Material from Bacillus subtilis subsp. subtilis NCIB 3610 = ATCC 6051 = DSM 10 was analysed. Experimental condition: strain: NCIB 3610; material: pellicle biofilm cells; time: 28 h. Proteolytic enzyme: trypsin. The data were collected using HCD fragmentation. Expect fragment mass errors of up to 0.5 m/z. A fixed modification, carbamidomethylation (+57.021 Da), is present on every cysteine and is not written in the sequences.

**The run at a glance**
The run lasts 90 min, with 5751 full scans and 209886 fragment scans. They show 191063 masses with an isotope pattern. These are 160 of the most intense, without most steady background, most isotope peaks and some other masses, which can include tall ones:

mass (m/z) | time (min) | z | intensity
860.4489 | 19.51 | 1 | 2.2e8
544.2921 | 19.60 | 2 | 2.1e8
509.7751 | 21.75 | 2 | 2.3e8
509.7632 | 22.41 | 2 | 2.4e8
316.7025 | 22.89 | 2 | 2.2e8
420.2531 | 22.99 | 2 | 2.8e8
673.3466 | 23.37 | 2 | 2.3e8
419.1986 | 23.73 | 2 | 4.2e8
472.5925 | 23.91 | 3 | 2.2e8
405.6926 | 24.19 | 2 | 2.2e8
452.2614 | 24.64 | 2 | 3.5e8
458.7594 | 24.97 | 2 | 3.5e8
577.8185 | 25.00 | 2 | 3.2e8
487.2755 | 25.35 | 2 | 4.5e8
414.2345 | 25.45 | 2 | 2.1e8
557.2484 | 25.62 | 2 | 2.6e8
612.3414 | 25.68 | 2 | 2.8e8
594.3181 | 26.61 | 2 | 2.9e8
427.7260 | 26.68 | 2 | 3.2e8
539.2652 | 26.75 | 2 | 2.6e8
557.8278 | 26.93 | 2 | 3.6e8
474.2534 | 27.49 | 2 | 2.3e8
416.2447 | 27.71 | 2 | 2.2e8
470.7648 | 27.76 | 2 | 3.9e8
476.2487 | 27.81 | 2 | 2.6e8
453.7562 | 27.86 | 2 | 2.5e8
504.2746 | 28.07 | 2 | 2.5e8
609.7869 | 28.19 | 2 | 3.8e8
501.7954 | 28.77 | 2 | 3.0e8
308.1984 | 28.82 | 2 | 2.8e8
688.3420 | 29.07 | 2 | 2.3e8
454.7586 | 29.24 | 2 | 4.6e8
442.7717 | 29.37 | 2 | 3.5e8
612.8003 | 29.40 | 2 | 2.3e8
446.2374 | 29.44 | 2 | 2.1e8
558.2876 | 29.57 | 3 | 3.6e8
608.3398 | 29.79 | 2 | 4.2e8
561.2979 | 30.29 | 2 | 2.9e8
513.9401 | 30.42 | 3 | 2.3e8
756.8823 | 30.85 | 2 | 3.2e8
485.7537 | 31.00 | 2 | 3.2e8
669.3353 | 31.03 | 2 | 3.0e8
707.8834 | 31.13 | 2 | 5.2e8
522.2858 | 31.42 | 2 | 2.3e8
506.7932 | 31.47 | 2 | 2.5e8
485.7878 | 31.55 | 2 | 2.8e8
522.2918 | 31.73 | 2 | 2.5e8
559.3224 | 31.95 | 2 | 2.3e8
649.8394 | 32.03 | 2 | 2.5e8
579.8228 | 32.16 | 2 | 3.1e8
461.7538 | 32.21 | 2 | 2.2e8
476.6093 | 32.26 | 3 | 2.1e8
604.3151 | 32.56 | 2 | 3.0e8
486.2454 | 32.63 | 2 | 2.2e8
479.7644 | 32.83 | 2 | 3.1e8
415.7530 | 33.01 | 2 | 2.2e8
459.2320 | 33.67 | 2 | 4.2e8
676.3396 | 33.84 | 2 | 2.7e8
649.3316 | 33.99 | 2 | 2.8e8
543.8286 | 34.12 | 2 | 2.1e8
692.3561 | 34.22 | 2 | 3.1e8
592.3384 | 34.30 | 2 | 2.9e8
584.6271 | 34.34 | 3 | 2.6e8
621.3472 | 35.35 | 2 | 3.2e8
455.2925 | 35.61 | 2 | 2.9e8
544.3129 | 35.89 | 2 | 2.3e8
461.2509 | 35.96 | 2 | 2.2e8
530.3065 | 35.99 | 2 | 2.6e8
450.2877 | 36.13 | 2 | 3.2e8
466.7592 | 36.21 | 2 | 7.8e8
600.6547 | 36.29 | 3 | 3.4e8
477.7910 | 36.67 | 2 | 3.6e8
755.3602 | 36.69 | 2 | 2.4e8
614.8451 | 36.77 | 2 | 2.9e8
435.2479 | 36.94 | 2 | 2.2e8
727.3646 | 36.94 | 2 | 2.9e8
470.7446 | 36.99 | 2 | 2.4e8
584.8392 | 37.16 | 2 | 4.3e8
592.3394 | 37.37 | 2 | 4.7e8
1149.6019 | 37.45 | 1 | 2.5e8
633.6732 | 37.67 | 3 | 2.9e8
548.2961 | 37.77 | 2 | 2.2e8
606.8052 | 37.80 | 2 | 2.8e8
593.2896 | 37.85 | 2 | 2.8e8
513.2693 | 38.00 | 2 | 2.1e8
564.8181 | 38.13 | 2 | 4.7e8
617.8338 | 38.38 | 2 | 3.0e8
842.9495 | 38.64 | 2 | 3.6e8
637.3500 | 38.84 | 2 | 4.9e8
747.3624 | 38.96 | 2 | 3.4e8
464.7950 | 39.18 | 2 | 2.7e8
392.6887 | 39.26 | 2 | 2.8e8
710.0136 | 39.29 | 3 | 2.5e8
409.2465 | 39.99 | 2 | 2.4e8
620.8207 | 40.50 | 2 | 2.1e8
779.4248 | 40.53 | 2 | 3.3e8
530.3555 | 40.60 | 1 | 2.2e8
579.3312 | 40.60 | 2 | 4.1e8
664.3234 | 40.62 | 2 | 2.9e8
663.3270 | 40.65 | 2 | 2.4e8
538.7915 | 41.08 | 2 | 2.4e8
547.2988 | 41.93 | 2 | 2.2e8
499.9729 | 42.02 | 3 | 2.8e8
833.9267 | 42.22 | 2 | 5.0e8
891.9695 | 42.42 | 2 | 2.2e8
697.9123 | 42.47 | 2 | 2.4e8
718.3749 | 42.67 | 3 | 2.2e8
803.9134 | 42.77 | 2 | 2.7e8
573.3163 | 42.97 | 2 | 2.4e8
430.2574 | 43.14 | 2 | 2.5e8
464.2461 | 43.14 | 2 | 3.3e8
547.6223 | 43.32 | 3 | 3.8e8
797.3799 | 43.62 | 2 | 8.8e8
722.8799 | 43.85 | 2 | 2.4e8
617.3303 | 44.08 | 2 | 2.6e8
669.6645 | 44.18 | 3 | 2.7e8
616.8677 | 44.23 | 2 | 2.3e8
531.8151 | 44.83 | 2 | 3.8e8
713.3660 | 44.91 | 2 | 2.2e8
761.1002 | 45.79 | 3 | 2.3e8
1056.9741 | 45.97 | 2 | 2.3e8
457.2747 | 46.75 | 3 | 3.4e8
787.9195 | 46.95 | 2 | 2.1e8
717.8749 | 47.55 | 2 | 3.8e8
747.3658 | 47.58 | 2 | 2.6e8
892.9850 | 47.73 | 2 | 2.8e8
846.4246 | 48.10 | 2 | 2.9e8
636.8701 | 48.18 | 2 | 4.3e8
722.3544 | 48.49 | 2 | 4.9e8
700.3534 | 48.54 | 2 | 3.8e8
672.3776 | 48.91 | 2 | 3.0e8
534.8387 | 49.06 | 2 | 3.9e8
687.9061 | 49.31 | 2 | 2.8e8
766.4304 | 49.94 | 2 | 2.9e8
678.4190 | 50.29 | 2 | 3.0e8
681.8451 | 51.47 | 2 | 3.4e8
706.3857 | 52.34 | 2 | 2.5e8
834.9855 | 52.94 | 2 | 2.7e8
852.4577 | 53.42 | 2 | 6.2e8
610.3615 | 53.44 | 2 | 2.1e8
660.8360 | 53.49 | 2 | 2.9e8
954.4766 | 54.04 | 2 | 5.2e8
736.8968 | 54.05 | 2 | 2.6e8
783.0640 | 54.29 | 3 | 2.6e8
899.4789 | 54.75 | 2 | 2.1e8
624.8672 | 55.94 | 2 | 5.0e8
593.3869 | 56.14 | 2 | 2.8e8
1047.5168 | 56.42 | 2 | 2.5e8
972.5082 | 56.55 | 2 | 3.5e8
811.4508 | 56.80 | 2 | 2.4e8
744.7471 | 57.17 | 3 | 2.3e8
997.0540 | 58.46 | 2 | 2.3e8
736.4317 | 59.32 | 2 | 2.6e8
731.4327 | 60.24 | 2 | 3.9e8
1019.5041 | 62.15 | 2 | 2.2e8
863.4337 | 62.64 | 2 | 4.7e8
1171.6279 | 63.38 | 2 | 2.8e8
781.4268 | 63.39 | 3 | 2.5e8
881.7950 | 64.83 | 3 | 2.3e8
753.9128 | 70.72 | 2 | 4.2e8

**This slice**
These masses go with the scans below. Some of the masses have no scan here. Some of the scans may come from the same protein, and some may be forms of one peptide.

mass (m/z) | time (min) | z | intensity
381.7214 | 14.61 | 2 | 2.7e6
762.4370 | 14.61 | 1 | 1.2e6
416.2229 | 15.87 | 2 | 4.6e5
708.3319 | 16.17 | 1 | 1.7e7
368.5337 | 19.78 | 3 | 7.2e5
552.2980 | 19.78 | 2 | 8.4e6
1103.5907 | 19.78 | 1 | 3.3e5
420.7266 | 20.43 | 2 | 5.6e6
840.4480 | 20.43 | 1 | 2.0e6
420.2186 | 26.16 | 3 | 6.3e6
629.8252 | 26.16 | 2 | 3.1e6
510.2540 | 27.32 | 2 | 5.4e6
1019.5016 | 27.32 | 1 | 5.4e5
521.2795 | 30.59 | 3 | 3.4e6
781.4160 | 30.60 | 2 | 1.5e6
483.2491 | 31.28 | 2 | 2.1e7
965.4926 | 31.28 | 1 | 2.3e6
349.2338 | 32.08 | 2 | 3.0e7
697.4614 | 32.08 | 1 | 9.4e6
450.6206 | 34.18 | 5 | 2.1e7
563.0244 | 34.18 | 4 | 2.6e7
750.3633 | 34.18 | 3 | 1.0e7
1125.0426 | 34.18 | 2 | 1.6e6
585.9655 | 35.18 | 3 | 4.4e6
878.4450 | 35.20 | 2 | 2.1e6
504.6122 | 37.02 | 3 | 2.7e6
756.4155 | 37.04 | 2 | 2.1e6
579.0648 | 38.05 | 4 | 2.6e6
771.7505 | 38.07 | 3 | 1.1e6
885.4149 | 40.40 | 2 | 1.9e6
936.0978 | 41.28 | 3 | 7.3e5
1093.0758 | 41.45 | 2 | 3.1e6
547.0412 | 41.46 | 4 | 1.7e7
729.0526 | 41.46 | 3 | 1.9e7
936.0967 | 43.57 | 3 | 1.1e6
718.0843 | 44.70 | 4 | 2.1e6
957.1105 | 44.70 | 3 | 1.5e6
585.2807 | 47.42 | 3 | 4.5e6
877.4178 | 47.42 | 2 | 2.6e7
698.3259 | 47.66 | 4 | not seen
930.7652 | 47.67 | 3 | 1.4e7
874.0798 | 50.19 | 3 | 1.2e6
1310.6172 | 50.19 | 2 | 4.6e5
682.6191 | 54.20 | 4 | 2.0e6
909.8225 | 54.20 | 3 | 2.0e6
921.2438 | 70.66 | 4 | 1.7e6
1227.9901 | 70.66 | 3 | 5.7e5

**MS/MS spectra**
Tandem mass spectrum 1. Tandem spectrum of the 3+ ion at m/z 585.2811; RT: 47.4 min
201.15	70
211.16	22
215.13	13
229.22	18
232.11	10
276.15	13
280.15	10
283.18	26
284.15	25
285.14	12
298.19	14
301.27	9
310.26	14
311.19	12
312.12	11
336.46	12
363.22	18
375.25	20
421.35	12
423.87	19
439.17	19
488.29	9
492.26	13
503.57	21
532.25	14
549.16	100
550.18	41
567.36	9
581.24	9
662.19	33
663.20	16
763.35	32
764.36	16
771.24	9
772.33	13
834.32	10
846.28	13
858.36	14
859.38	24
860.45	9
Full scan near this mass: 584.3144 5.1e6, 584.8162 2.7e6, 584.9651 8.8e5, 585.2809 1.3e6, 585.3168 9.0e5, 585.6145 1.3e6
Fragment ions: y(2) +GR 232.11; y(3) +M 363.22; y(4) +E 492.26; y(5) +G 549.16; y(6) +L 662.19; y(7) +T 763.35; y(8) +A 834.32; b(2) +DI 229.22; y(2)-NH3 215.13; y(5)-NH3 532.25; b(2)-H2O 211.16; a(2) 201.15; a(3) 298.19; y(5) isotope 550.18; y(6) isotope 663.20; y(7) isotope 764.36
Top hit: DIPVTYACATLGEMGR
Probability correct: 99%

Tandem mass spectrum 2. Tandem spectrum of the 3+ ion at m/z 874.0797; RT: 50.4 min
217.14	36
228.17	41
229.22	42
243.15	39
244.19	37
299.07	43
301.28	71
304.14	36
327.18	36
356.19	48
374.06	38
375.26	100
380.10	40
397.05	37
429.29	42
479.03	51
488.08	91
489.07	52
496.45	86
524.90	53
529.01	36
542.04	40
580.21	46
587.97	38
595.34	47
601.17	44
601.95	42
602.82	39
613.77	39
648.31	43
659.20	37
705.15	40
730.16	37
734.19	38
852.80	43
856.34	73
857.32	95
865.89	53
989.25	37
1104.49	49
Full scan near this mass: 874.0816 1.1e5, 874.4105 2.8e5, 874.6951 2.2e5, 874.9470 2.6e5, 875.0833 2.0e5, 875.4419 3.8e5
Fragment ions: y(2) +ER 304.14; y(3) +A 375.26; y(4) +I 488.08; y(5) +I 601.17; y(9) 1104.49; b(5) 397.05; b(7) +VV 595.34
Top hit: GNPAGVVLQGDDYTEDEMQIIAER
Probability correct: 90%

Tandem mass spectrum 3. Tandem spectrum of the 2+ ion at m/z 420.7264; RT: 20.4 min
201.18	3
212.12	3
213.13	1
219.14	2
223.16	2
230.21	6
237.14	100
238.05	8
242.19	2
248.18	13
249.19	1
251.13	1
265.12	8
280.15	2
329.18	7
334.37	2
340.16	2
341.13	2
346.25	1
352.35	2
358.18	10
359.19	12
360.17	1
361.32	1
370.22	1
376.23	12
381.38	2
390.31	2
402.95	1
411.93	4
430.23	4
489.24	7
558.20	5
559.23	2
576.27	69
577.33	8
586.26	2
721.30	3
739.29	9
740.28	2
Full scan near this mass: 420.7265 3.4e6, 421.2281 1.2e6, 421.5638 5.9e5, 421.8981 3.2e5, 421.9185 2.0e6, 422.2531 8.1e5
Fragment ions: y(2) +TK 248.18; y(3) +Q 376.23; y(4) +I 489.24; y(5) +S 576.27; y(6) +Y 739.29; b(2) +TY 265.12; y(2)-H2O 230.21; y(3)-H2O 358.18; y(3)-NH3 359.19; y(5)-H2O 558.20; y(6)-H2O 721.30; a(2) 237.14; y(3)-NH3 isotope 360.17; y(5) isotope 577.33; y(6) isotope 740.28
Top hit: TYSIQTK
Probability correct: 99%

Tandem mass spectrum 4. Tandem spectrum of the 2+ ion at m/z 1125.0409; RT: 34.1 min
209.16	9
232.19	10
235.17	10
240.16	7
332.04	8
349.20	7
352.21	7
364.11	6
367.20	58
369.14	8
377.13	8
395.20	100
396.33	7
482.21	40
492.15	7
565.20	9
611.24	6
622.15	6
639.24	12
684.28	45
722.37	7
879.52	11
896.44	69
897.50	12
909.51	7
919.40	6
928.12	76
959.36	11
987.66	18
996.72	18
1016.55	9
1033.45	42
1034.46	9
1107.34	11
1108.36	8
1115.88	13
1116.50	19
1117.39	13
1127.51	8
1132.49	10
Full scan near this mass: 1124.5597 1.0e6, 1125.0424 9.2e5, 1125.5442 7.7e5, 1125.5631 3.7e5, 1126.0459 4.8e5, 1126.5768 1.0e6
Fragment ions: y(2) +GR 232.19; y(3) +H 369.14; y(4) +L 482.21; y(6) +SD 684.28; y(8) +PD 896.44; y(9) +H 1033.45; y(10) +V 1132.49; y(15)++ 879.52; y(16)++ +P 928.12; y(17)++ +H 996.72; b(4) 395.20; b(5) +P 492.15; b(6) +F 639.24; b(9) +TFE 1016.55; y(3)-NH3 352.21; y(17)-H2O++ 987.66; b(3)-H2O 240.16; b(4)-H2O 377.13; b(7)-H2O 722.37; a(4) 367.20; a(6) 611.24; precursor-H2O++ 1115.88; b(4) isotope 396.33; y(8) isotope 897.50; y(9) isotope 1034.46
Top hit: ASVHPFTFETVHPDSDLHGR
Probability correct: 99%

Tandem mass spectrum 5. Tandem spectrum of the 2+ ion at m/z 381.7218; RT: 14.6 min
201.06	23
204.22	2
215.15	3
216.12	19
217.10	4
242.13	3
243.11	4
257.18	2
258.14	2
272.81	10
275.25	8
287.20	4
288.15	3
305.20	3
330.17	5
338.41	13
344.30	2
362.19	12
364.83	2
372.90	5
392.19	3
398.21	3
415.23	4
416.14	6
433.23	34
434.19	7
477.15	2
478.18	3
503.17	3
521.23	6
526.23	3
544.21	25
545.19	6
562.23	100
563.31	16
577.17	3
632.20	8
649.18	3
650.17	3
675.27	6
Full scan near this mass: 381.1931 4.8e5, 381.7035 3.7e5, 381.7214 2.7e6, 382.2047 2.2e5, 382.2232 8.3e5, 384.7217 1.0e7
Fragment ions: y(2) +KK 275.25; y(3) +S 362.19; y(4) +A 433.23; y(5) +E 562.23; y(6) +L 675.27; y(6)++ 338.41; b(2) +SL 201.06; b(3) +E 330.17; y(2)-H2O 257.18; y(2)-NH3 258.14; y(4)-H2O 415.23; y(5)-H2O 544.21; y(5)-H2O++ 272.81; y(4) isotope 434.19; y(5) isotope 563.31
Top hit: SLEASKK
Probability correct: 99%

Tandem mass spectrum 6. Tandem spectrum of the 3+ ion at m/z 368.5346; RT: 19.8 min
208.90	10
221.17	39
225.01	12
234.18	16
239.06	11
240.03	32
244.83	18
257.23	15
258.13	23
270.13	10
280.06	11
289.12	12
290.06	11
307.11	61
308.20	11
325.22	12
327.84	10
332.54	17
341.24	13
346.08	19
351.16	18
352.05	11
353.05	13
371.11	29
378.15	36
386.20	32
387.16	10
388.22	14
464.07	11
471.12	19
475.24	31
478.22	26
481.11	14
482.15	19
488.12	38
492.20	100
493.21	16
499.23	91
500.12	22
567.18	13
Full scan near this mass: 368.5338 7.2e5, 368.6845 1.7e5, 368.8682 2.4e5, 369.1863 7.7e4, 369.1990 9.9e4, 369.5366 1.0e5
Fragment ions: y(2) +CK 307.11; y(3) +A 378.15; y(4) +N 492.20; y(8)++ 488.12; b(2) +KQ 257.23; b(3) +E 386.20; b(4) +L 499.23; y(2)-H2O 289.12; b(3) isotope 387.16; y(4) isotope 493.21; b(4) isotope 500.12
Top hit: KQELINACK
Probability correct: 99%

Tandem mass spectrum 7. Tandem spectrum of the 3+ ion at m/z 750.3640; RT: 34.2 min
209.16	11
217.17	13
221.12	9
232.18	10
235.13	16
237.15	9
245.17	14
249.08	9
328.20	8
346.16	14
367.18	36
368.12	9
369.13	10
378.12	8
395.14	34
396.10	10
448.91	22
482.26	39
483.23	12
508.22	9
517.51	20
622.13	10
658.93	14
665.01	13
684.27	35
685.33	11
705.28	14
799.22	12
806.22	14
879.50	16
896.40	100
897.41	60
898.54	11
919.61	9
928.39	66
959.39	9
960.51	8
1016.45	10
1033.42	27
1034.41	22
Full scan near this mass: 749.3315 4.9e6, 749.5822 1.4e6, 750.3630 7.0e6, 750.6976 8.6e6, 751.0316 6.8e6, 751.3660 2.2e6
The same neutral mass as scan 4, at another charge and at about the same time. Shared peaks include that scan's y(2), y(3), y(4), y(6), y(8), y(9), y(15)++ and y(16)++.
Fragment ions: y(2) +GR 232.18; y(3) +H 369.13; y(4) +L 482.26; y(6) +SD 684.27; y(7) +D 799.22; y(8) +P 896.40; y(9) +H 1033.42; y(14)++ 806.22; y(15)++ +F 879.50; y(16)++ +P 928.39; b(4) 395.14; b(9) 1016.45; a(4) 367.18; y(10)+++ or b(4)-NH3 378.12; y(8)++ or y(12)-H2O+++ 448.91; b(4) isotope 396.10; y(4) isotope 483.23; y(6) isotope 685.33; y(8) isotope 897.41; y(9) isotope 1034.41
Top hit: ASVHPFTFETVHPDSDLHGR
Probability correct: 99%

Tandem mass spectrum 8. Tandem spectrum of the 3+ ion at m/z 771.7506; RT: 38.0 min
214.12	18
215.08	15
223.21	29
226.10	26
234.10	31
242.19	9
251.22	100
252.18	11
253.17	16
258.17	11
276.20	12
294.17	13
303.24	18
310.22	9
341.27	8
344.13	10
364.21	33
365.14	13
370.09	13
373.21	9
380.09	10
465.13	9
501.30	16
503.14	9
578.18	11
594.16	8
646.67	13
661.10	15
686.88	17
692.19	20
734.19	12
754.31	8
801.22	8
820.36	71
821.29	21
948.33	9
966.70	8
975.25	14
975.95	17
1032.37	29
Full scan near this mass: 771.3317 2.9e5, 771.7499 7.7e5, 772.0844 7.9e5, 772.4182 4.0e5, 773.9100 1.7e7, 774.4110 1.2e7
Fragment ions: y(2) +RK 303.24; y(7) 820.36; y(11)++ 661.10; y(17)++ 975.95; y(18)++ +I 1032.37; y(19)+++ +H 734.19; b(2) +IH 251.22; b(3) +I 364.21; b(4) +T 465.13; b(5) +L 578.18; a(2) 223.21; y(8) or b(17)++ 948.33; y(7) isotope 821.29
Top hit: IHITLEQASPQFKPFTGDRK
Probability correct: 90%

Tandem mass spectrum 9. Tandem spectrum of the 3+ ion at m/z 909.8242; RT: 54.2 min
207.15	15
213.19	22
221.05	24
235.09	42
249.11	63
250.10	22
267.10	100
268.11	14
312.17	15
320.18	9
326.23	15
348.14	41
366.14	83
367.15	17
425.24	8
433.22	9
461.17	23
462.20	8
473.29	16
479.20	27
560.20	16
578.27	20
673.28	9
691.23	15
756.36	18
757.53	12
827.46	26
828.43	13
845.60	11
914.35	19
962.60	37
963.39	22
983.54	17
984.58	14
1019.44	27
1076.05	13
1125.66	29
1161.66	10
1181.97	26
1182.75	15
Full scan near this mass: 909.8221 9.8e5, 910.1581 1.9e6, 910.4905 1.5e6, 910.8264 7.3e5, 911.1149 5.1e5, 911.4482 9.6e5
Fragment ions: y(4) 473.29; y(7) +GLI 756.36; y(8) +A 827.46; y(10) +GV 983.54; y(16)++ 845.60; y(17)++ +H 914.35; y(18)++ +P 962.60; y(19)++ +L 1019.44; y(20)++ +I 1076.05; y(22)++ +LV 1181.97; b(2) +EH 267.10; b(3) +V 366.14; b(4) +L 479.20; b(5) +V 578.27; b(6) +I 691.23; b(2)-H2O 249.11; b(3)-H2O 348.14; b(4)-H2O 461.17; b(5)-H2O 560.20; b(3) isotope 367.15; b(4)-H2O isotope 462.20; y(8) isotope 828.43
Top hit: EHVLVILPHPDDESYGVAGLIALNR
Probability correct: 99%

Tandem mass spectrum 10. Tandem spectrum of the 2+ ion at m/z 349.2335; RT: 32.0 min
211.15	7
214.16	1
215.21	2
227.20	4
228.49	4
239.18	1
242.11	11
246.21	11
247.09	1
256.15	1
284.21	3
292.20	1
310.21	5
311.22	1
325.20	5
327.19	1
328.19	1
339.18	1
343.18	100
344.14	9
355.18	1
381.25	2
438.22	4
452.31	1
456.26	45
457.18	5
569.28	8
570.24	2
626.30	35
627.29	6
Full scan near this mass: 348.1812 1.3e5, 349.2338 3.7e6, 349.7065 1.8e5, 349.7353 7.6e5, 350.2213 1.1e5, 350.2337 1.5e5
Fragment ions: y(2) +VK 246.21; y(3) +P 343.18; y(4) +L 456.26; y(5) +I 569.28; y(6) +G 626.30; b(3) +AGI 242.11; y(3)-H2O 325.20; y(4)-H2O 438.22; y(4) isotope 457.18; y(5) isotope 570.24; y(6) isotope 627.29
Top hit: AGILPVK
Probability correct: 99%

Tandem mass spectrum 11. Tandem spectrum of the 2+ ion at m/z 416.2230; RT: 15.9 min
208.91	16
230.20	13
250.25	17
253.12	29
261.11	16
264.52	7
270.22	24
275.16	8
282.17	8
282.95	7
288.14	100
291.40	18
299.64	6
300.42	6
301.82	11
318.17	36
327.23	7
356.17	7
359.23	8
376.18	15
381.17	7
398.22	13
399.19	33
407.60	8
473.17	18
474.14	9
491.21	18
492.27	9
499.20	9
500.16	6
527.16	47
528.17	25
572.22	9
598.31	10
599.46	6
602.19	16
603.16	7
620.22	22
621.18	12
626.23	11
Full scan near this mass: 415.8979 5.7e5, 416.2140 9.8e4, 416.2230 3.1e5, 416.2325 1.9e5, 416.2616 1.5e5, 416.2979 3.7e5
Fragment ions: y(2) +NK 261.11; y(3) +D 376.18; y(4) +P 473.17; y(5) +V 572.22; b(3) +KMV 359.23
Top hit: KMVPDNK
Probability correct: 60%

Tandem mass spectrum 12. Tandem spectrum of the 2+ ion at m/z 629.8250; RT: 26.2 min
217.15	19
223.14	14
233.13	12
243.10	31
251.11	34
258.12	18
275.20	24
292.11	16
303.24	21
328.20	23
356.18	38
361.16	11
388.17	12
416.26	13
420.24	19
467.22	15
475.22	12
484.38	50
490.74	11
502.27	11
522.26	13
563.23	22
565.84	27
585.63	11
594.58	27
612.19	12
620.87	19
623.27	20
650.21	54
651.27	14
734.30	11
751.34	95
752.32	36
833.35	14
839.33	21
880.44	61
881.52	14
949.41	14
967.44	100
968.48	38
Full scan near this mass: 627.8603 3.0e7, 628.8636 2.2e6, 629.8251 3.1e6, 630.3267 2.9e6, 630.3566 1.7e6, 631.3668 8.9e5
Fragment ions: y(2) +RK 303.24; y(3) +I 416.26; y(4) +F 563.23; y(5) +S 650.21; y(6) +T 751.34; y(7) +E 880.44; y(8) +S 967.44; y(8)++ 484.38; y(9)++ +Y 565.84; b(3) +AGY 292.11; y(6)-NH3 734.30; y(8)-H2O 949.41; b(4)-H2O 361.16; precursor-H2O++ 620.87; y(5) isotope 651.27; y(6) isotope 752.32; y(7) isotope 881.52; y(8) isotope 968.48
Top hit: AGYSETSFIRK
Probability correct: 99%

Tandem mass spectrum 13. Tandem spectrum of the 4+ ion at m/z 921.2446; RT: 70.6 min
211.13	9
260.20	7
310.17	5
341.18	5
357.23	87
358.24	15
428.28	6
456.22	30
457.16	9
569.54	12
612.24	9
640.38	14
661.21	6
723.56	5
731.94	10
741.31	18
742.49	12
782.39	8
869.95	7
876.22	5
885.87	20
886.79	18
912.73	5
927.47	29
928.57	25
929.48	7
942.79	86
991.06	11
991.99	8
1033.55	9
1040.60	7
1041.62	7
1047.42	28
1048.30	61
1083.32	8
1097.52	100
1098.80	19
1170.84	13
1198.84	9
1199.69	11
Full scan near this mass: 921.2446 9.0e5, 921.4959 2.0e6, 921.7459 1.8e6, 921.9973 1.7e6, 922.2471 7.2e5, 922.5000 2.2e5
Fragment ions: y(2) +LK 260.20; y(3) +P 357.23; y(4) +V 456.22; y(5) +I 569.54; y(6) +A 640.38; y(7) +T 741.31; y(8) +W 927.47; y(9) +I 1040.60; y(10) +G 1097.52; b(4) 428.28; b(6) +AL 612.24; b(8) +GI 782.39; b(16)++ 885.87; b(17)++ +L 942.79; b(18)++ +P 991.06; b(18)+++ 661.21; b(19)++ +I 1047.42; b(20)+++ +V 731.94; b(21)++ +F 1170.84; y(7)-H2O 723.56; y(11) or b(22)++ 1198.84; y(3) isotope 358.24; y(4) isotope 457.16
Top hit: KLADALGITDEDFHEDLPIVFGSTGIWTAIVPLK
Probability correct: 99%

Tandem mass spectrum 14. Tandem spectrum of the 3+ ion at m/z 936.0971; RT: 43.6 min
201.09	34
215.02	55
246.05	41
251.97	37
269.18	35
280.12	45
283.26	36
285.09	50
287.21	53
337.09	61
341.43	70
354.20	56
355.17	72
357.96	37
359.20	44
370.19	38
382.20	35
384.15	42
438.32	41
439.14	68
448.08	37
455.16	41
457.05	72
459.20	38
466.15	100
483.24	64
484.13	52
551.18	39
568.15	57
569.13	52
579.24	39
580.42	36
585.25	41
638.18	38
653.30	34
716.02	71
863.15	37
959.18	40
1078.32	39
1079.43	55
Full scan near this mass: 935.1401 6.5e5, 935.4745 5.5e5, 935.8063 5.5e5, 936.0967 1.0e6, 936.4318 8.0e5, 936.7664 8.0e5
Fragment ions: y(3) +YM[Oxidation]K 457.05; y(5) +GA 585.25; y(6) +M 716.02; y(9) +SGV 959.18; b(2) +HF 285.09; b(4) +SS 459.20; b(8) 863.15; y(3)-H2O 439.14
Top hit: HFSSPYSGTIEDPVTGTASGVMGAYM[Oxidation]K
Probability correct: 85%
Alternative assignments: HFSSPYSGTIEDPVTGTASGVM[Oxidation]GAYMK (confidence 5%)
The site of the modification is ambiguous.

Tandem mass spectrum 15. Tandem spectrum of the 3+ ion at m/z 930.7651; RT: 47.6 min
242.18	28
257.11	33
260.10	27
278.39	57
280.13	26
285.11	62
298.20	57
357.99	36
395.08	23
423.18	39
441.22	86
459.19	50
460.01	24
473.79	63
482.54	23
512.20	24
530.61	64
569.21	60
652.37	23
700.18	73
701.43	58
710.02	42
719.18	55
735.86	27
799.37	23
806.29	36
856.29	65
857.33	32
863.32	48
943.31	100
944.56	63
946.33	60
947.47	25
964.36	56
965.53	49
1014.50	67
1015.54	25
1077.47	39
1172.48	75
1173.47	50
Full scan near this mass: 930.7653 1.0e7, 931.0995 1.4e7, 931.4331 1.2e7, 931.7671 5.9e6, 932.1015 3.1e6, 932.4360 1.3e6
Relative to scan 14, this peptide measures about 16.00 Da lighter. Recurring here: that scan's b(2), b(4) and b(8). Shifted by that mass: that scan's y(3) to 441.22, y(5) to 569.21, y(6) to 700.18, y(9) to 943.31.
Fragment ions: y(3) +YMK 441.22; y(4) +A 512.20; y(5) +G 569.21; y(6) +M 700.18; y(7) +V 799.37; y(8) +G 856.29; y(9) +S 943.31; y(10) +A 1014.50; y(12) +GT 1172.48; b(2) +HF 285.11; b(4) +SS 459.19; b(6) +PY 719.18; b(7) +S 806.29; b(8) +G 863.32; b(9)++ +T 482.54; b(10) +I 1077.47; b(13)++ +EDP 710.02; y(2)-H2O 260.10; y(3)-H2O 423.18; b(9)-H2O 946.33; b(12)-H2O++ 652.37; a(2) 257.11; b(9) or y(19)++ 964.36; b(9)-H2O isotope 947.47; y(10) isotope 1015.54; y(12) isotope 1173.47
Top hit: HFSSPYSGTIEDPVTGTASGVMGAYMK
Probability correct: 99%

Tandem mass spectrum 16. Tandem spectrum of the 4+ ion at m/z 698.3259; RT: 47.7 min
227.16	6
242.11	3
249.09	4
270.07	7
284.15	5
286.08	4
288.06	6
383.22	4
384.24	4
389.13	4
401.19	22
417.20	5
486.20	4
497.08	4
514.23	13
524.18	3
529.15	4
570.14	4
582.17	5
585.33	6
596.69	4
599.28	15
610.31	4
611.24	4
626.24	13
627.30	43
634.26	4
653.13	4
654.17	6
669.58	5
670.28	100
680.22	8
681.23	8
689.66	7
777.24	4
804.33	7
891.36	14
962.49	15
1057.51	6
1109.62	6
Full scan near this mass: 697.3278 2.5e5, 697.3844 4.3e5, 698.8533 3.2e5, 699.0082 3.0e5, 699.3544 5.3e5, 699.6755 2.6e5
Fragment ions: none
Top hit: HFSSPYSGTIEDPVTGTASGVMGAYMK
Probability correct: 45%
Alternative assignments: DGRAINSVSNNEYELNFIGTAEYVD (confidence 10%)
More than one sequence is compatible with the scan.

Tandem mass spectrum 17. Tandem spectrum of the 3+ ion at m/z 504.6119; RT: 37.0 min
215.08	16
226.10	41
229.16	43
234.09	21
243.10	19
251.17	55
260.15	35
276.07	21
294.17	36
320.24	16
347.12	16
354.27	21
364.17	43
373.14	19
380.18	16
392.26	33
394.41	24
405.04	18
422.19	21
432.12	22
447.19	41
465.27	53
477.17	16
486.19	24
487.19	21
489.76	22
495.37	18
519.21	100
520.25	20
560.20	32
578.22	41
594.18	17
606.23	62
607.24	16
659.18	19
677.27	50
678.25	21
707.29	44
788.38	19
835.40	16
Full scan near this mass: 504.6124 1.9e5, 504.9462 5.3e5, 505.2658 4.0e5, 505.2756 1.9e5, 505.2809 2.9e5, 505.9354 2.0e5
Against scan 8, the neutral mass is about 801.42 Da lighter. The peaks in common include scan 8's b(2), b(3), b(4) and b(5). Moved by the same mass, divided by the ion's charge: that scan's y(11)++ to 260.15 (y(4)++ here).
Fragment ions: y(2) +FK 294.17; y(3) +Q 422.19; y(4) +P 519.21; y(4)++ 260.15; y(5) +S 606.23; y(6) +A 677.27; b(2) +IH 251.17; b(3) +I 364.17; b(4) +T 465.27; b(5) +L 578.22; b(6) +E 707.29; b(6)++ 354.27; b(7) +Q 835.40; y(2)-H2O 276.07; b(4)-H2O 447.19; y(4) isotope 520.25; y(5) isotope 607.24; y(6) isotope 678.25
Top hit: IHITLEQASPQFK
Probability correct: 99%

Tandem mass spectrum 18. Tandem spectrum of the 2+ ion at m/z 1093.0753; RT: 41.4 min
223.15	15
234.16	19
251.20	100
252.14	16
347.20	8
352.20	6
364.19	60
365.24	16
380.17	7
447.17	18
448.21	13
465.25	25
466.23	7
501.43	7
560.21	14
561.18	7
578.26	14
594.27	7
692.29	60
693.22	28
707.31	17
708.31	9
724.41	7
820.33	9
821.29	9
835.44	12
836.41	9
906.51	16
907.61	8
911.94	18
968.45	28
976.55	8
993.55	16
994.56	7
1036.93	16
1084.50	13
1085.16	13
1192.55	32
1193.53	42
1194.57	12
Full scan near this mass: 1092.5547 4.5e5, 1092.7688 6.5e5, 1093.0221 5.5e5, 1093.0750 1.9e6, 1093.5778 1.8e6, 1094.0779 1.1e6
Against scan 8, the neutral mass is about 128.09 Da lighter. The peaks in common include that scan's b(2), b(3) and b(4). Moved by the same mass, divided by the ion's charge: that scan's y(7) to 692.29 (y(6) here), y(18)++ to 968.45 (y(17)++ here).
Fragment ions: y(3) +GDR 347.20; y(4) +T 448.21; y(6) +PF 692.29; y(7) +K 820.33; y(10) +PQF 1192.55; y(17)++ 968.45; b(2) +IH 251.20; b(3) +I 364.19; b(4) +T 465.25; b(6) +LE 707.31; b(7) +Q 835.44; b(8) +A 906.51; b(9) +S 993.55; b(4)-H2O 447.17; b(5)-H2O 560.21; b(9)-NH3 976.55; a(2) 223.15; b(5) or y(5)-NH3 578.26; b(3) isotope 365.24; b(4) isotope 466.23; y(6) isotope 693.22; b(6) isotope 708.31; b(8) isotope 907.61; b(9) isotope 994.56
Top hit: IHITLEQASPQFKPFTGDR
Probability correct: 99%

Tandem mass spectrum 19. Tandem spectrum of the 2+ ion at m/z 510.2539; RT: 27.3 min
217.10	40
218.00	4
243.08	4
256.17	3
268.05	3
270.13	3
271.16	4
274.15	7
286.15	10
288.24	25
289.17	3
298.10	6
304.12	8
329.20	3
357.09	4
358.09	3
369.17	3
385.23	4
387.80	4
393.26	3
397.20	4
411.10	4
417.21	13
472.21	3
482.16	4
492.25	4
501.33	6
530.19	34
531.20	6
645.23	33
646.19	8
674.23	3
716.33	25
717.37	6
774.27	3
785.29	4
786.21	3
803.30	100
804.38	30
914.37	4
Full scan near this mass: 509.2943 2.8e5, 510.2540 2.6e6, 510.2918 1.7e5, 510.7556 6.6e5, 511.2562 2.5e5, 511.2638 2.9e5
Fragment ions: y(2) +LR 288.24; y(3) +E 417.21; y(4) +L 530.19; y(5) +D 645.23; y(6) +A 716.33; y(7) +S 803.30; b(2) +SE 217.10; b(3) +S 304.12; y(2)-H2O 270.13; y(2)-NH3 271.16; y(7)-H2O 785.29; y(8)-H2O 914.37; b(3)-H2O 286.15; b(4)-H2O 357.09; b(5)-H2O 472.21; precursor-H2O++ 501.33; y(4) isotope 531.20; y(5) isotope 646.19; y(6) isotope 717.37; y(7) isotope 804.38
Top hit: SESADLELR
Probability correct: 99%

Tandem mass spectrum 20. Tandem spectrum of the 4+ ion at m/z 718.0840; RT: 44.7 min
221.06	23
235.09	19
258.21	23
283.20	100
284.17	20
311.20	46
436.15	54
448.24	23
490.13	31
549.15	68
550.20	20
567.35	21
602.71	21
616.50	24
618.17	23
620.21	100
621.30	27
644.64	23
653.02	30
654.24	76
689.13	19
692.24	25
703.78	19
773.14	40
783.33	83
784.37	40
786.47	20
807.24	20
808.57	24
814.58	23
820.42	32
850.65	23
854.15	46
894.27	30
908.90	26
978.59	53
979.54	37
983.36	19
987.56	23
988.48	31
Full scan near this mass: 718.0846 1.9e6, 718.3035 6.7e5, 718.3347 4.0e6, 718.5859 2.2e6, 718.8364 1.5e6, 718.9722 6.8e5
Fragment ions: y(3) +CEK 436.15; y(4) +L 549.15; y(5) +A 620.21; y(6) +Y 783.33; y(8) +SL 983.36; y(22)+++ 820.42; b(2) +YF 311.20; b(13)++ 773.14; b(14)++ +A 808.57; b(18)++ 987.56; y(2)-H2O 258.21; b(18)-H2O++ 978.59; a(2) 283.20; y(4) isotope 550.20; y(5) isotope 621.30; y(6) isotope 784.37
Top hit: YFTPGHEMNLCGHATVASLYALCEK
Probability correct: 99%

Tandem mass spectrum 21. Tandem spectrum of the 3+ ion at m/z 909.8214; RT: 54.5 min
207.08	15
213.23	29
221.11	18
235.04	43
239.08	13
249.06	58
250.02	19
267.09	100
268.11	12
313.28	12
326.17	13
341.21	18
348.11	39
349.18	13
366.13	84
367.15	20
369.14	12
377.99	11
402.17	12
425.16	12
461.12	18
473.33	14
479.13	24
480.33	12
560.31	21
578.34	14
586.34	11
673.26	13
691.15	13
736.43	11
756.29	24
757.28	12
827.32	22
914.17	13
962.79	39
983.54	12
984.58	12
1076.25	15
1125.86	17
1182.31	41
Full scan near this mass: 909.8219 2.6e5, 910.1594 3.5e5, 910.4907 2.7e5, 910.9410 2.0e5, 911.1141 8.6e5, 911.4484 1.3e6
The same precursor as scan 9 and at about the same time. The peaks in common include scan 9's b(5), b(6), y(4), y(7), y(8), y(10), y(17)++ and y(18)++.
Fragment ions: y(3) +LNR 402.17; y(4) +A 473.33; y(5) +I 586.34; y(7) +GL 756.29; y(8) +A 827.32; y(10) +GV 983.54; y(17)++ 914.17; y(18)++ +P 962.79; b(2) +EH 267.09; b(3) +V 366.13; b(4) +L 479.13; b(5) +V 578.34; b(6) +I 691.15; b(2)-H2O 249.06; b(3)-H2O 348.11; b(4)-H2O 461.12; b(5)-H2O 560.31; a(2) 239.08; b(3) isotope 367.15; y(7) isotope 757.28
Top hit: EHVLVILPHPDDESYGVAGLIALNR
Probability correct: 99%

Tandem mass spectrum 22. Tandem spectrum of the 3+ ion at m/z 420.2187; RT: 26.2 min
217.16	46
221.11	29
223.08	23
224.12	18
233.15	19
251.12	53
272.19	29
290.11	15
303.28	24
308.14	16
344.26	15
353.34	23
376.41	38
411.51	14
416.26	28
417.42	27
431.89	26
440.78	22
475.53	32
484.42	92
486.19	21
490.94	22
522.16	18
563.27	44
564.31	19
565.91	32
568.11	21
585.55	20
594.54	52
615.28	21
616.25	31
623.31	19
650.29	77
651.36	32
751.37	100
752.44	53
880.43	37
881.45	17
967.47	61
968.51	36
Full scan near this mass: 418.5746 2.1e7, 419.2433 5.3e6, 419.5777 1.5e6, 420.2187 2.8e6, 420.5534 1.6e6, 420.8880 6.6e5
Same neutral mass as scan 12, at another charge and at about the same time. Shared peaks include that scan's y(3), y(4), y(5), y(6), y(7), y(8), y(8)++ and y(9)++.
Fragment ions: y(2) +RK 303.28; y(3) +I 416.26; y(4) +F 563.27; y(5) +S 650.29; y(6) +T 751.37; y(6)++ 376.41; y(6)+++ 251.12; y(7) +E 880.43; y(7)++ 440.78; y(8) +S 967.47; y(8)++ 484.42; y(9)++ +Y 565.91; y(10)++ +G 594.54; y(7)-H2O++ 431.89; y(4) isotope 564.31; y(5) isotope 651.36; y(6) isotope 752.44; y(7) isotope 881.45; y(8) isotope 968.51
Top hit: AGYSETSFIRK
Probability correct: 99%

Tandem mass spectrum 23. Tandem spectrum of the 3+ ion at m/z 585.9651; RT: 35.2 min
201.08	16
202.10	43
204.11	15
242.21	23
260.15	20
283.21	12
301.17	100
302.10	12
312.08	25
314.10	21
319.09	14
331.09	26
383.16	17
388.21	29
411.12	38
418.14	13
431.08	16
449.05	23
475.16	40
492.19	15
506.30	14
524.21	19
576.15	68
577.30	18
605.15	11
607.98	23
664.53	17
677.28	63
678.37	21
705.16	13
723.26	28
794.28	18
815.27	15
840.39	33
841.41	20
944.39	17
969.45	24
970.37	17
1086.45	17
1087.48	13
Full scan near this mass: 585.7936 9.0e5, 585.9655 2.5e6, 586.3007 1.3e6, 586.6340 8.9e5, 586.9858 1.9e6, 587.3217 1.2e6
Fragment ions: y(2) +GK 204.11; y(3) +P 301.17; y(4) +S 388.21; y(5) +S 475.16; y(6) +T 576.15; y(7) +F 723.26; y(8) +A 794.28; y(10) +YE 1086.45; y(11)++ +K 607.98; y(12)++ +L 664.53; b(2) +EA 201.08; b(3)-H2O 312.08; b(4)-H2O 411.12; b(5)-H2O 524.21; b(7)-H2O 815.27; b(8)-H2O 944.39; y(6) isotope 577.30; y(10) isotope 1087.48
Top hit: EAEVLKYEAFTSSPGK
Probability correct: 99%

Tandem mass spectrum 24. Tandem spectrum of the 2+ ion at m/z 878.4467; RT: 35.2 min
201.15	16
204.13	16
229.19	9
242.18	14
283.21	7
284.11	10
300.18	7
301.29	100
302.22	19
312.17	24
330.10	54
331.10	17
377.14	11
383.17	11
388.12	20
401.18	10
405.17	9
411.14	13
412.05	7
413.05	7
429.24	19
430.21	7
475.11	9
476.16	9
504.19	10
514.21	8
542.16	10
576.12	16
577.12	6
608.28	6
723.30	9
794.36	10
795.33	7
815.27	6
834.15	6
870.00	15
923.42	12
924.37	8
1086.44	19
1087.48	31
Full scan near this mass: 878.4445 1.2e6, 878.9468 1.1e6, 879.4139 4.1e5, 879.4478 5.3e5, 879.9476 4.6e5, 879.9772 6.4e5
Same neutral mass as scan 23, in a different charge state and at about the same time. Shared peaks include that scan's y(3), y(4), y(5), y(6), y(7), y(8), y(10) and y(11)++.
Fragment ions: y(2) +GK 204.13; y(3) +P 301.29; y(4) +S 388.12; y(5) +S 475.11; y(6) +T 576.12; y(7) +F 723.30; y(8) +A 794.36; y(9) +E 923.42; y(10) +Y 1086.44; y(11)++ +K 608.28; b(2) +EA 201.15; b(3) +E 330.10; b(4) +V 429.24; b(5) +L 542.16; y(3)-H2O 283.21; y(3)-NH3 284.11; b(3)-H2O 312.17; b(4)-H2O 411.14; b(7)-H2O 815.27; a(4) 401.18; a(5) 514.21; b(4) isotope 430.21; y(6) isotope 577.12; y(9) isotope 924.37
Top hit: EAEVLKYEAFTSSPGK
Probability correct: 99%

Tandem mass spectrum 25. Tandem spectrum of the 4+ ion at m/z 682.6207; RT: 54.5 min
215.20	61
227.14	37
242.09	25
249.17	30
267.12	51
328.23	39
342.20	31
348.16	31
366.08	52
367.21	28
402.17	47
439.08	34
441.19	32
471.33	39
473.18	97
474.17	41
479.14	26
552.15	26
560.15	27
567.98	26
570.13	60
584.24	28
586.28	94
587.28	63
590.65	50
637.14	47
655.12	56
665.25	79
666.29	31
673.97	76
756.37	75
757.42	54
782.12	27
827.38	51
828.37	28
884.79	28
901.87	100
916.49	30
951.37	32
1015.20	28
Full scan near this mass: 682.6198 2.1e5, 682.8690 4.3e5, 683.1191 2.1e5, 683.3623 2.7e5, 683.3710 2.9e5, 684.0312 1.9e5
The same neutral mass as scan 9, in a different charge state and at about the same time. Shared peaks include that scan's b(2), b(3), b(4), y(4), y(7) and y(8).
Fragment ions: y(3) +LNR 402.17; y(4) +A 473.18; y(5) +I 586.28; y(7) +GL 756.37; y(8) +A 827.38; b(2) +EH 267.12; b(3) +V 366.08; b(4) +L 479.14; b(16)++ 901.87; b(17)++ +V 951.37; b(19)++ +AG 1015.20; b(2)-H2O 249.17; b(5)-H2O 560.15; y(22)-H2O+++ or b(14)-H2O++ 782.12; y(4) isotope 474.17; y(8) isotope 828.37
Top hit: EHVLVILPHPDDESYGVAGLIALNR
Probability correct: 90%

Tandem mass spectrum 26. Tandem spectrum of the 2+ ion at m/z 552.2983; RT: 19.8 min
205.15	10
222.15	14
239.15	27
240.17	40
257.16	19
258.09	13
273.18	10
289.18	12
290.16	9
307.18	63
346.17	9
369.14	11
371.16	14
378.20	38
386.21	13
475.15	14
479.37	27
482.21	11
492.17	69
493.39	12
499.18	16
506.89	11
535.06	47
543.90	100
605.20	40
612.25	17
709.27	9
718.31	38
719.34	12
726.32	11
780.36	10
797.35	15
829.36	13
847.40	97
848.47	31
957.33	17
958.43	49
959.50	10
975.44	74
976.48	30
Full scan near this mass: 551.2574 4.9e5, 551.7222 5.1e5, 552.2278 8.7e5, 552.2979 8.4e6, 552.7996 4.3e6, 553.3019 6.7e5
The same neutral mass as scan 6, in a different charge state and at about the same time. The peaks in common include that scan's b(2), b(3), b(4), y(2), y(3) and y(4).
Fragment ions: y(2) +CK 307.18; y(3) +A 378.20; y(4) +N 492.17; y(5) +I 605.20; y(6) +L 718.31; y(7) +E 847.40; y(8) +Q 975.44; b(2) +KQ 257.16; b(3) +E 386.21; b(4) +L 499.18; b(5) +I 612.25; b(6) +N 726.32; b(7) +A 797.35; b(8) +C 957.33; y(2)-H2O 289.18; y(4)-NH3 475.15; y(7)-H2O 829.36; b(2)-H2O 239.15; b(2)-NH3 240.17; b(3)-NH3 369.14; b(4)-NH3 482.21; b(6)-NH3 709.27; b(7)-NH3 780.36; b(8)++ or y(8)-H2O++ 479.37; y(6) isotope 719.34; y(7) isotope 848.47; y(8) isotope 976.48
Top hit: KQELINACK
Probability correct: 99%

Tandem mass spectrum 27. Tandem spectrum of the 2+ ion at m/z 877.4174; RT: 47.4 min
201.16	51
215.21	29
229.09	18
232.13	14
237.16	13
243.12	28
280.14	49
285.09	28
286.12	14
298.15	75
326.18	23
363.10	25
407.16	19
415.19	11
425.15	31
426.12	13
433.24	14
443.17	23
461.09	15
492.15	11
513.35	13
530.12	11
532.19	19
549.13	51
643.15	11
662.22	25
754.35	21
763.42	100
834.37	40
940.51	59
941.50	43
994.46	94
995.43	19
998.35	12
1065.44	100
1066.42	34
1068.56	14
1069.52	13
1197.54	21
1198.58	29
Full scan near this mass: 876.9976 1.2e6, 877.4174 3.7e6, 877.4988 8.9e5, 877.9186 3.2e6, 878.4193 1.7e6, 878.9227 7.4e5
Same neutral mass as scan 1, at another charge and at about the same time. Shared peaks include scan 1's b(2), y(2), y(3), y(4), y(5), y(6), y(7) and y(8).
Fragment ions: y(2) +GR 232.13; y(3) +M 363.10; y(4) +E 492.15; y(5) +G 549.13; y(6) +L 662.22; y(7) +T 763.42; y(8) +A 834.37; y(9) +C 994.46; y(10) +A 1065.44; b(2) +DI 229.09; b(3) +P 326.18; b(4) +V 425.15; y(2)-NH3 215.21; y(5)-NH3 532.19; y(14)-H2O++ 754.35; b(4)-H2O 407.16; a(2) 201.16; a(3) 298.15; y(9) isotope 995.43; y(10) isotope 1066.42
Top hit: DIPVTYACATLGEMGR
Probability correct: 99%

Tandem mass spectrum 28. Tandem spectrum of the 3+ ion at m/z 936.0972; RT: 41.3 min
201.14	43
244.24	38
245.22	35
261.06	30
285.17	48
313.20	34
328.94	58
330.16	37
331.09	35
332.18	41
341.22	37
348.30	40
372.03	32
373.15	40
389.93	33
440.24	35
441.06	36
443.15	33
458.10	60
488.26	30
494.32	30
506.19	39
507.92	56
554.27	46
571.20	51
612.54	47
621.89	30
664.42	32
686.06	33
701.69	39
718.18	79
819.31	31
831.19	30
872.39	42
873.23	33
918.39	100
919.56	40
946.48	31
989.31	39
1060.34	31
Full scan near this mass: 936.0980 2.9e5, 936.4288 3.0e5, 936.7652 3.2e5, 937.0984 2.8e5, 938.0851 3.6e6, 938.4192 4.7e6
Compared with scan 15, this peptide measures about 16.00 Da heavier. Shared peaks include scan 15's b(2) and y(3). Moved by the same mass: that scan's y(8) to 872.39.
Fragment ions: y(3) +YMK 441.06; y(8) 872.39; b(2) +HF 285.17; b(3) +S 372.03; y(4)-H2O 494.32
Top hit: HFSSPYSGTIEDPVTGTASGVM[Oxidation]GAYMK
Probability correct: 55%

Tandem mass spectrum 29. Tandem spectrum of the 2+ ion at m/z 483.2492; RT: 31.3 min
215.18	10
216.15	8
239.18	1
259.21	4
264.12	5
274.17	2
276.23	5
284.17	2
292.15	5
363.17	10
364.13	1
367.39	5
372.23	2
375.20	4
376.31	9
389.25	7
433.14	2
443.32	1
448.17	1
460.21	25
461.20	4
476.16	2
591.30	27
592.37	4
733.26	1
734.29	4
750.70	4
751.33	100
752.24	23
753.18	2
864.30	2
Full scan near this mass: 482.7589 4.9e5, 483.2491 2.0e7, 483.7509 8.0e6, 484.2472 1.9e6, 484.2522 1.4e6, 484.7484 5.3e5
Fragment ions: y(2) +TR 276.23; y(3) +I 389.25; y(4) +A 460.21; y(5) +M 591.30; y(6) +C 751.33; y(6)++ 376.31; b(2) +TI 215.18; b(3) +C 375.20; y(2)-NH3 259.21; y(6)-NH3 734.29; y(4) isotope 461.20; y(5) isotope 592.37; y(6) isotope 752.24
Top hit: TICMAITR
Probability correct: 99%

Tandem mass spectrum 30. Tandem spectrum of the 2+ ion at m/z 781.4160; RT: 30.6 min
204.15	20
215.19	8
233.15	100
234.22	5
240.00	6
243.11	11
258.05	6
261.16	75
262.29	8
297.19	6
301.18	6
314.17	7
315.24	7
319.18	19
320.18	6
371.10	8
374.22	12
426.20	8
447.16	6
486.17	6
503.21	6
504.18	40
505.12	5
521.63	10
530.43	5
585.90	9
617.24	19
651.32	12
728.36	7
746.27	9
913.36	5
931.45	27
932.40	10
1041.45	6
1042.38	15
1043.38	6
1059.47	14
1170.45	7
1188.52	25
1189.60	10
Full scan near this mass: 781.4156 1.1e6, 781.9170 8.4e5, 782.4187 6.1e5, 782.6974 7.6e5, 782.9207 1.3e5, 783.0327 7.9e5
Fragment ions: y(2) +GK 204.15; y(3) +D 319.18; y(4) +K 447.16; y(5) +G 504.18; y(6) +I 617.24; y(7) +E 746.27; y(9) +GQ 931.45; y(10) +Q 1059.47; y(10)++ 530.43; y(11) +E 1188.52; y(12)++ +I 651.32; b(2) +FI 261.16; b(3) +I 374.22; b(4) +E 503.21; y(3)-H2O 301.18; y(7)-H2O 728.36; y(9)-H2O 913.36; y(10)-NH3 1042.38; y(11)-H2O 1170.45; y(11)-H2O++ 585.90; b(2)-H2O 243.11; a(2) 233.15; y(5) isotope 505.12; y(9) isotope 932.40; y(10)-NH3 isotope 1043.38; y(11) isotope 1189.60
Top hit: FIIEQGQEIGKDGK
Probability correct: 99%

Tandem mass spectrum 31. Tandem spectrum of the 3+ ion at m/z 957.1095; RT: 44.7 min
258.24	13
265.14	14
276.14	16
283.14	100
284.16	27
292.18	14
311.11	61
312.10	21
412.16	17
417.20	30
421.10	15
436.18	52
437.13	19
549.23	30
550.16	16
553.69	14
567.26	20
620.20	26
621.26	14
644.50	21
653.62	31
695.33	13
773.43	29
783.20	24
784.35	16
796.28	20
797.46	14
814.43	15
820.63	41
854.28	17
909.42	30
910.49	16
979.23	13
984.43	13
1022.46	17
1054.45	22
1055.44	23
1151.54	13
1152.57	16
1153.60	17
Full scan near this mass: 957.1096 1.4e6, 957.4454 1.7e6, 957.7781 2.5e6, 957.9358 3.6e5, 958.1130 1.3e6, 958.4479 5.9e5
The same neutral mass as scan 20, in a different charge state and at about the same time. The peaks in common include scan 20's b(2), y(3), y(4), y(5) and y(6).
Fragment ions: y(2) +EK 276.14; y(3) +C 436.18; y(4) +L 549.23; y(5) +A 620.20; y(6) +Y 783.20; y(9) +ASL 1054.45; y(10) +V 1153.60; b(2) +YF 311.11; b(3) +T 412.16; b(12)-H2O++ 695.33; a(2) 283.14; y(3) isotope 437.13; y(5) isotope 621.26; y(6) isotope 784.35
Top hit: YFTPGHEMNLCGHATVASLYALCEK
Probability correct: 90%

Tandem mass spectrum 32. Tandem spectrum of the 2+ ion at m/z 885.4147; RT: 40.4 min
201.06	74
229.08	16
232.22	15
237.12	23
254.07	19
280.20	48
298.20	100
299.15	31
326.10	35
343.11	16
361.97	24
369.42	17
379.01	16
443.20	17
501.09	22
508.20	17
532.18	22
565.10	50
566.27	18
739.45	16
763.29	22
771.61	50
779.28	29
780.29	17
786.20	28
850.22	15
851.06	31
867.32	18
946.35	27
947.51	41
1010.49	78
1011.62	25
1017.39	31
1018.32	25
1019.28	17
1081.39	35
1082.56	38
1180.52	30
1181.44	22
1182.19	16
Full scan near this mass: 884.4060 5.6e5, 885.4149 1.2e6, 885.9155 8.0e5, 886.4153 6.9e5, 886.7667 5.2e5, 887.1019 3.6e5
Relative to scan 1, this peptide measures about 15.99 Da heavier. Recurring here: scan 1's b(2) and y(2). Shifted by that mass: scan 1's y(3) to 379.01, y(5) to 565.10, y(7) to 779.28, y(8) to 850.22.
Fragment ions: y(2) +GR 232.22; y(3) +M[Oxidation] 379.01; y(5) +GE 565.10; y(7) +TL 779.28; y(8) +A 850.22; y(9) +C 1010.49; y(10) +A 1081.39; y(14)++ 771.61; b(2) +DI 229.08; b(3) +P 326.10; y(10)-H2O++ 532.18; a(2) 201.06; a(3) 298.20; b(5)-H2O or y(4) 508.20; y(5) isotope 566.27; y(7) isotope 780.29; y(9) isotope 1011.62
Top hit: DIPVTYACATLGEM[Oxidation]GR
Probability correct: 99%

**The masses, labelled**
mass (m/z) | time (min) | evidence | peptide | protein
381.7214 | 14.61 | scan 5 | SLEASKK | yfhB
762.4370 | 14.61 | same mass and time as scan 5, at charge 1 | SLEASKK | yfhB
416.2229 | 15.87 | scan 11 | KMVPDNK (uncertain) | yfhB, if the peptide is right
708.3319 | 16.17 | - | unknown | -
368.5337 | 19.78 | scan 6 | KQELINACK | bshB2
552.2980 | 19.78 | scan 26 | KQELINACK | bshB2
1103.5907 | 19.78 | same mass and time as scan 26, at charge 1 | KQELINACK | bshB2
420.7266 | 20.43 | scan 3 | TYSIQTK | yfhB
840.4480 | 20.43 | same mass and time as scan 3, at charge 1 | TYSIQTK | yfhB
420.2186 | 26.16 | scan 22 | AGYSETSFIRK | yfhB
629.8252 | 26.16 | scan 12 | AGYSETSFIRK | yfhB
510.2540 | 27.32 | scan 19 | SESADLELR | yfhB
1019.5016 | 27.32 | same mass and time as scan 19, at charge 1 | SESADLELR | yfhB
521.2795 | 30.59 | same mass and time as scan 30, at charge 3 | FIIEQGQEIGKDGK | yfhB
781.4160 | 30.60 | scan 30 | FIIEQGQEIGKDGK | yfhB
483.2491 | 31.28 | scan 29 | TICMAITR | bshB2
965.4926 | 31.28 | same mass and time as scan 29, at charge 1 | TICMAITR | bshB2
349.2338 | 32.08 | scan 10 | AGILPVK | yfhB
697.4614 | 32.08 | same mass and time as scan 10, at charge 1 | AGILPVK | yfhB
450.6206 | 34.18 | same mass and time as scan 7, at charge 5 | ASVHPFTFETVHPDSDLHGR | yfhB
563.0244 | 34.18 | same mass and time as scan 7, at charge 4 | ASVHPFTFETVHPDSDLHGR | yfhB
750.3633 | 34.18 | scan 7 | ASVHPFTFETVHPDSDLHGR | yfhB
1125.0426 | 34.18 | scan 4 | ASVHPFTFETVHPDSDLHGR | yfhB
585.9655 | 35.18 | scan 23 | EAEVLKYEAFTSSPGK | yfhB
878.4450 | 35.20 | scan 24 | EAEVLKYEAFTSSPGK | yfhB
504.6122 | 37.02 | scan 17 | IHITLEQASPQFK | yfhB
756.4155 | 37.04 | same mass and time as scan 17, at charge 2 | IHITLEQASPQFK | yfhB
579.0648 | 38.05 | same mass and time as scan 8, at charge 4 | IHITLEQASPQFKPFTGDRK | yfhB
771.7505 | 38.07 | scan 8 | IHITLEQASPQFKPFTGDRK | yfhB
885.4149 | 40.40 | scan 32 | DIPVTYACATLGEM[Oxidation]GR | bshB2
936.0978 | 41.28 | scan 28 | HFSSPYSGTIEDPVTGTASGVM[Oxidation]GAYMK (uncertain) | yfhB, if the peptide is right
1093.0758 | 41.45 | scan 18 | IHITLEQASPQFKPFTGDR | yfhB
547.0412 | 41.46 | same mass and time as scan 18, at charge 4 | IHITLEQASPQFKPFTGDR | yfhB
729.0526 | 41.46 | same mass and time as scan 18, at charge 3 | IHITLEQASPQFKPFTGDR | yfhB
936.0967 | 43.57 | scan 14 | HFSSPYSGTIEDPVTGTASGVMGAYM[Oxidation]K (site uncertain) | yfhB
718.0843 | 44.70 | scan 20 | YFTPGHEMNLCGHATVASLYALCEK | yfhB
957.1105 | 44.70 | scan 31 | YFTPGHEMNLCGHATVASLYALCEK | yfhB
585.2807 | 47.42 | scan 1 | DIPVTYACATLGEMGR | bshB2
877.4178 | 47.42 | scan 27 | DIPVTYACATLGEMGR | bshB2
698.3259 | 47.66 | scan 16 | HFSSPYSGTIEDPVTGTASGVMGAYMK (only a guess) | yfhB, if the peptide is right
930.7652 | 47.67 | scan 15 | HFSSPYSGTIEDPVTGTASGVMGAYMK | yfhB
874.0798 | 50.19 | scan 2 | GNPAGVVLQGDDYTEDEMQIIAER | yfhB
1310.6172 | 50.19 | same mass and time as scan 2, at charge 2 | GNPAGVVLQGDDYTEDEMQIIAER | yfhB
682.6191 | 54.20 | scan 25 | EHVLVILPHPDDESYGVAGLIALNR | bshB2
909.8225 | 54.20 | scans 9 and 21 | EHVLVILPHPDDESYGVAGLIALNR | bshB2
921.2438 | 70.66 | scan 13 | KLADALGITDEDFHEDLPIVFGSTGIWTAIVPLK | yfhB
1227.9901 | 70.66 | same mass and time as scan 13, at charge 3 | KLADALGITDEDFHEDLPIVFGSTGIWTAIVPLK | yfhB

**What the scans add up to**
- Scans 1, 6, 9, 21, 25, 26, 27, 29 and 32: 4 peptides of Probable N-acetyl-alpha-D-glucosaminyl L-malate deacetylase 2 (bshB2, O31857). These scans cover residues 3-27, 30-45, 63-71 and 147-154 of its 221 residues.
- Scans 2, 3, 4, 5, 7, 8, 10, 12, 13, 14, 15, 17, 18, 19, 20, 22, 23, 24, 30 and 31: 15 peptides of Uncharacterized isomerase YfhB (yfhB, O31570). These scans cover residues 3-87, 95-108, 116-176, 194-240 and 250-263 of its 293 residues. Scans 11, 16 and 28 may belong here too.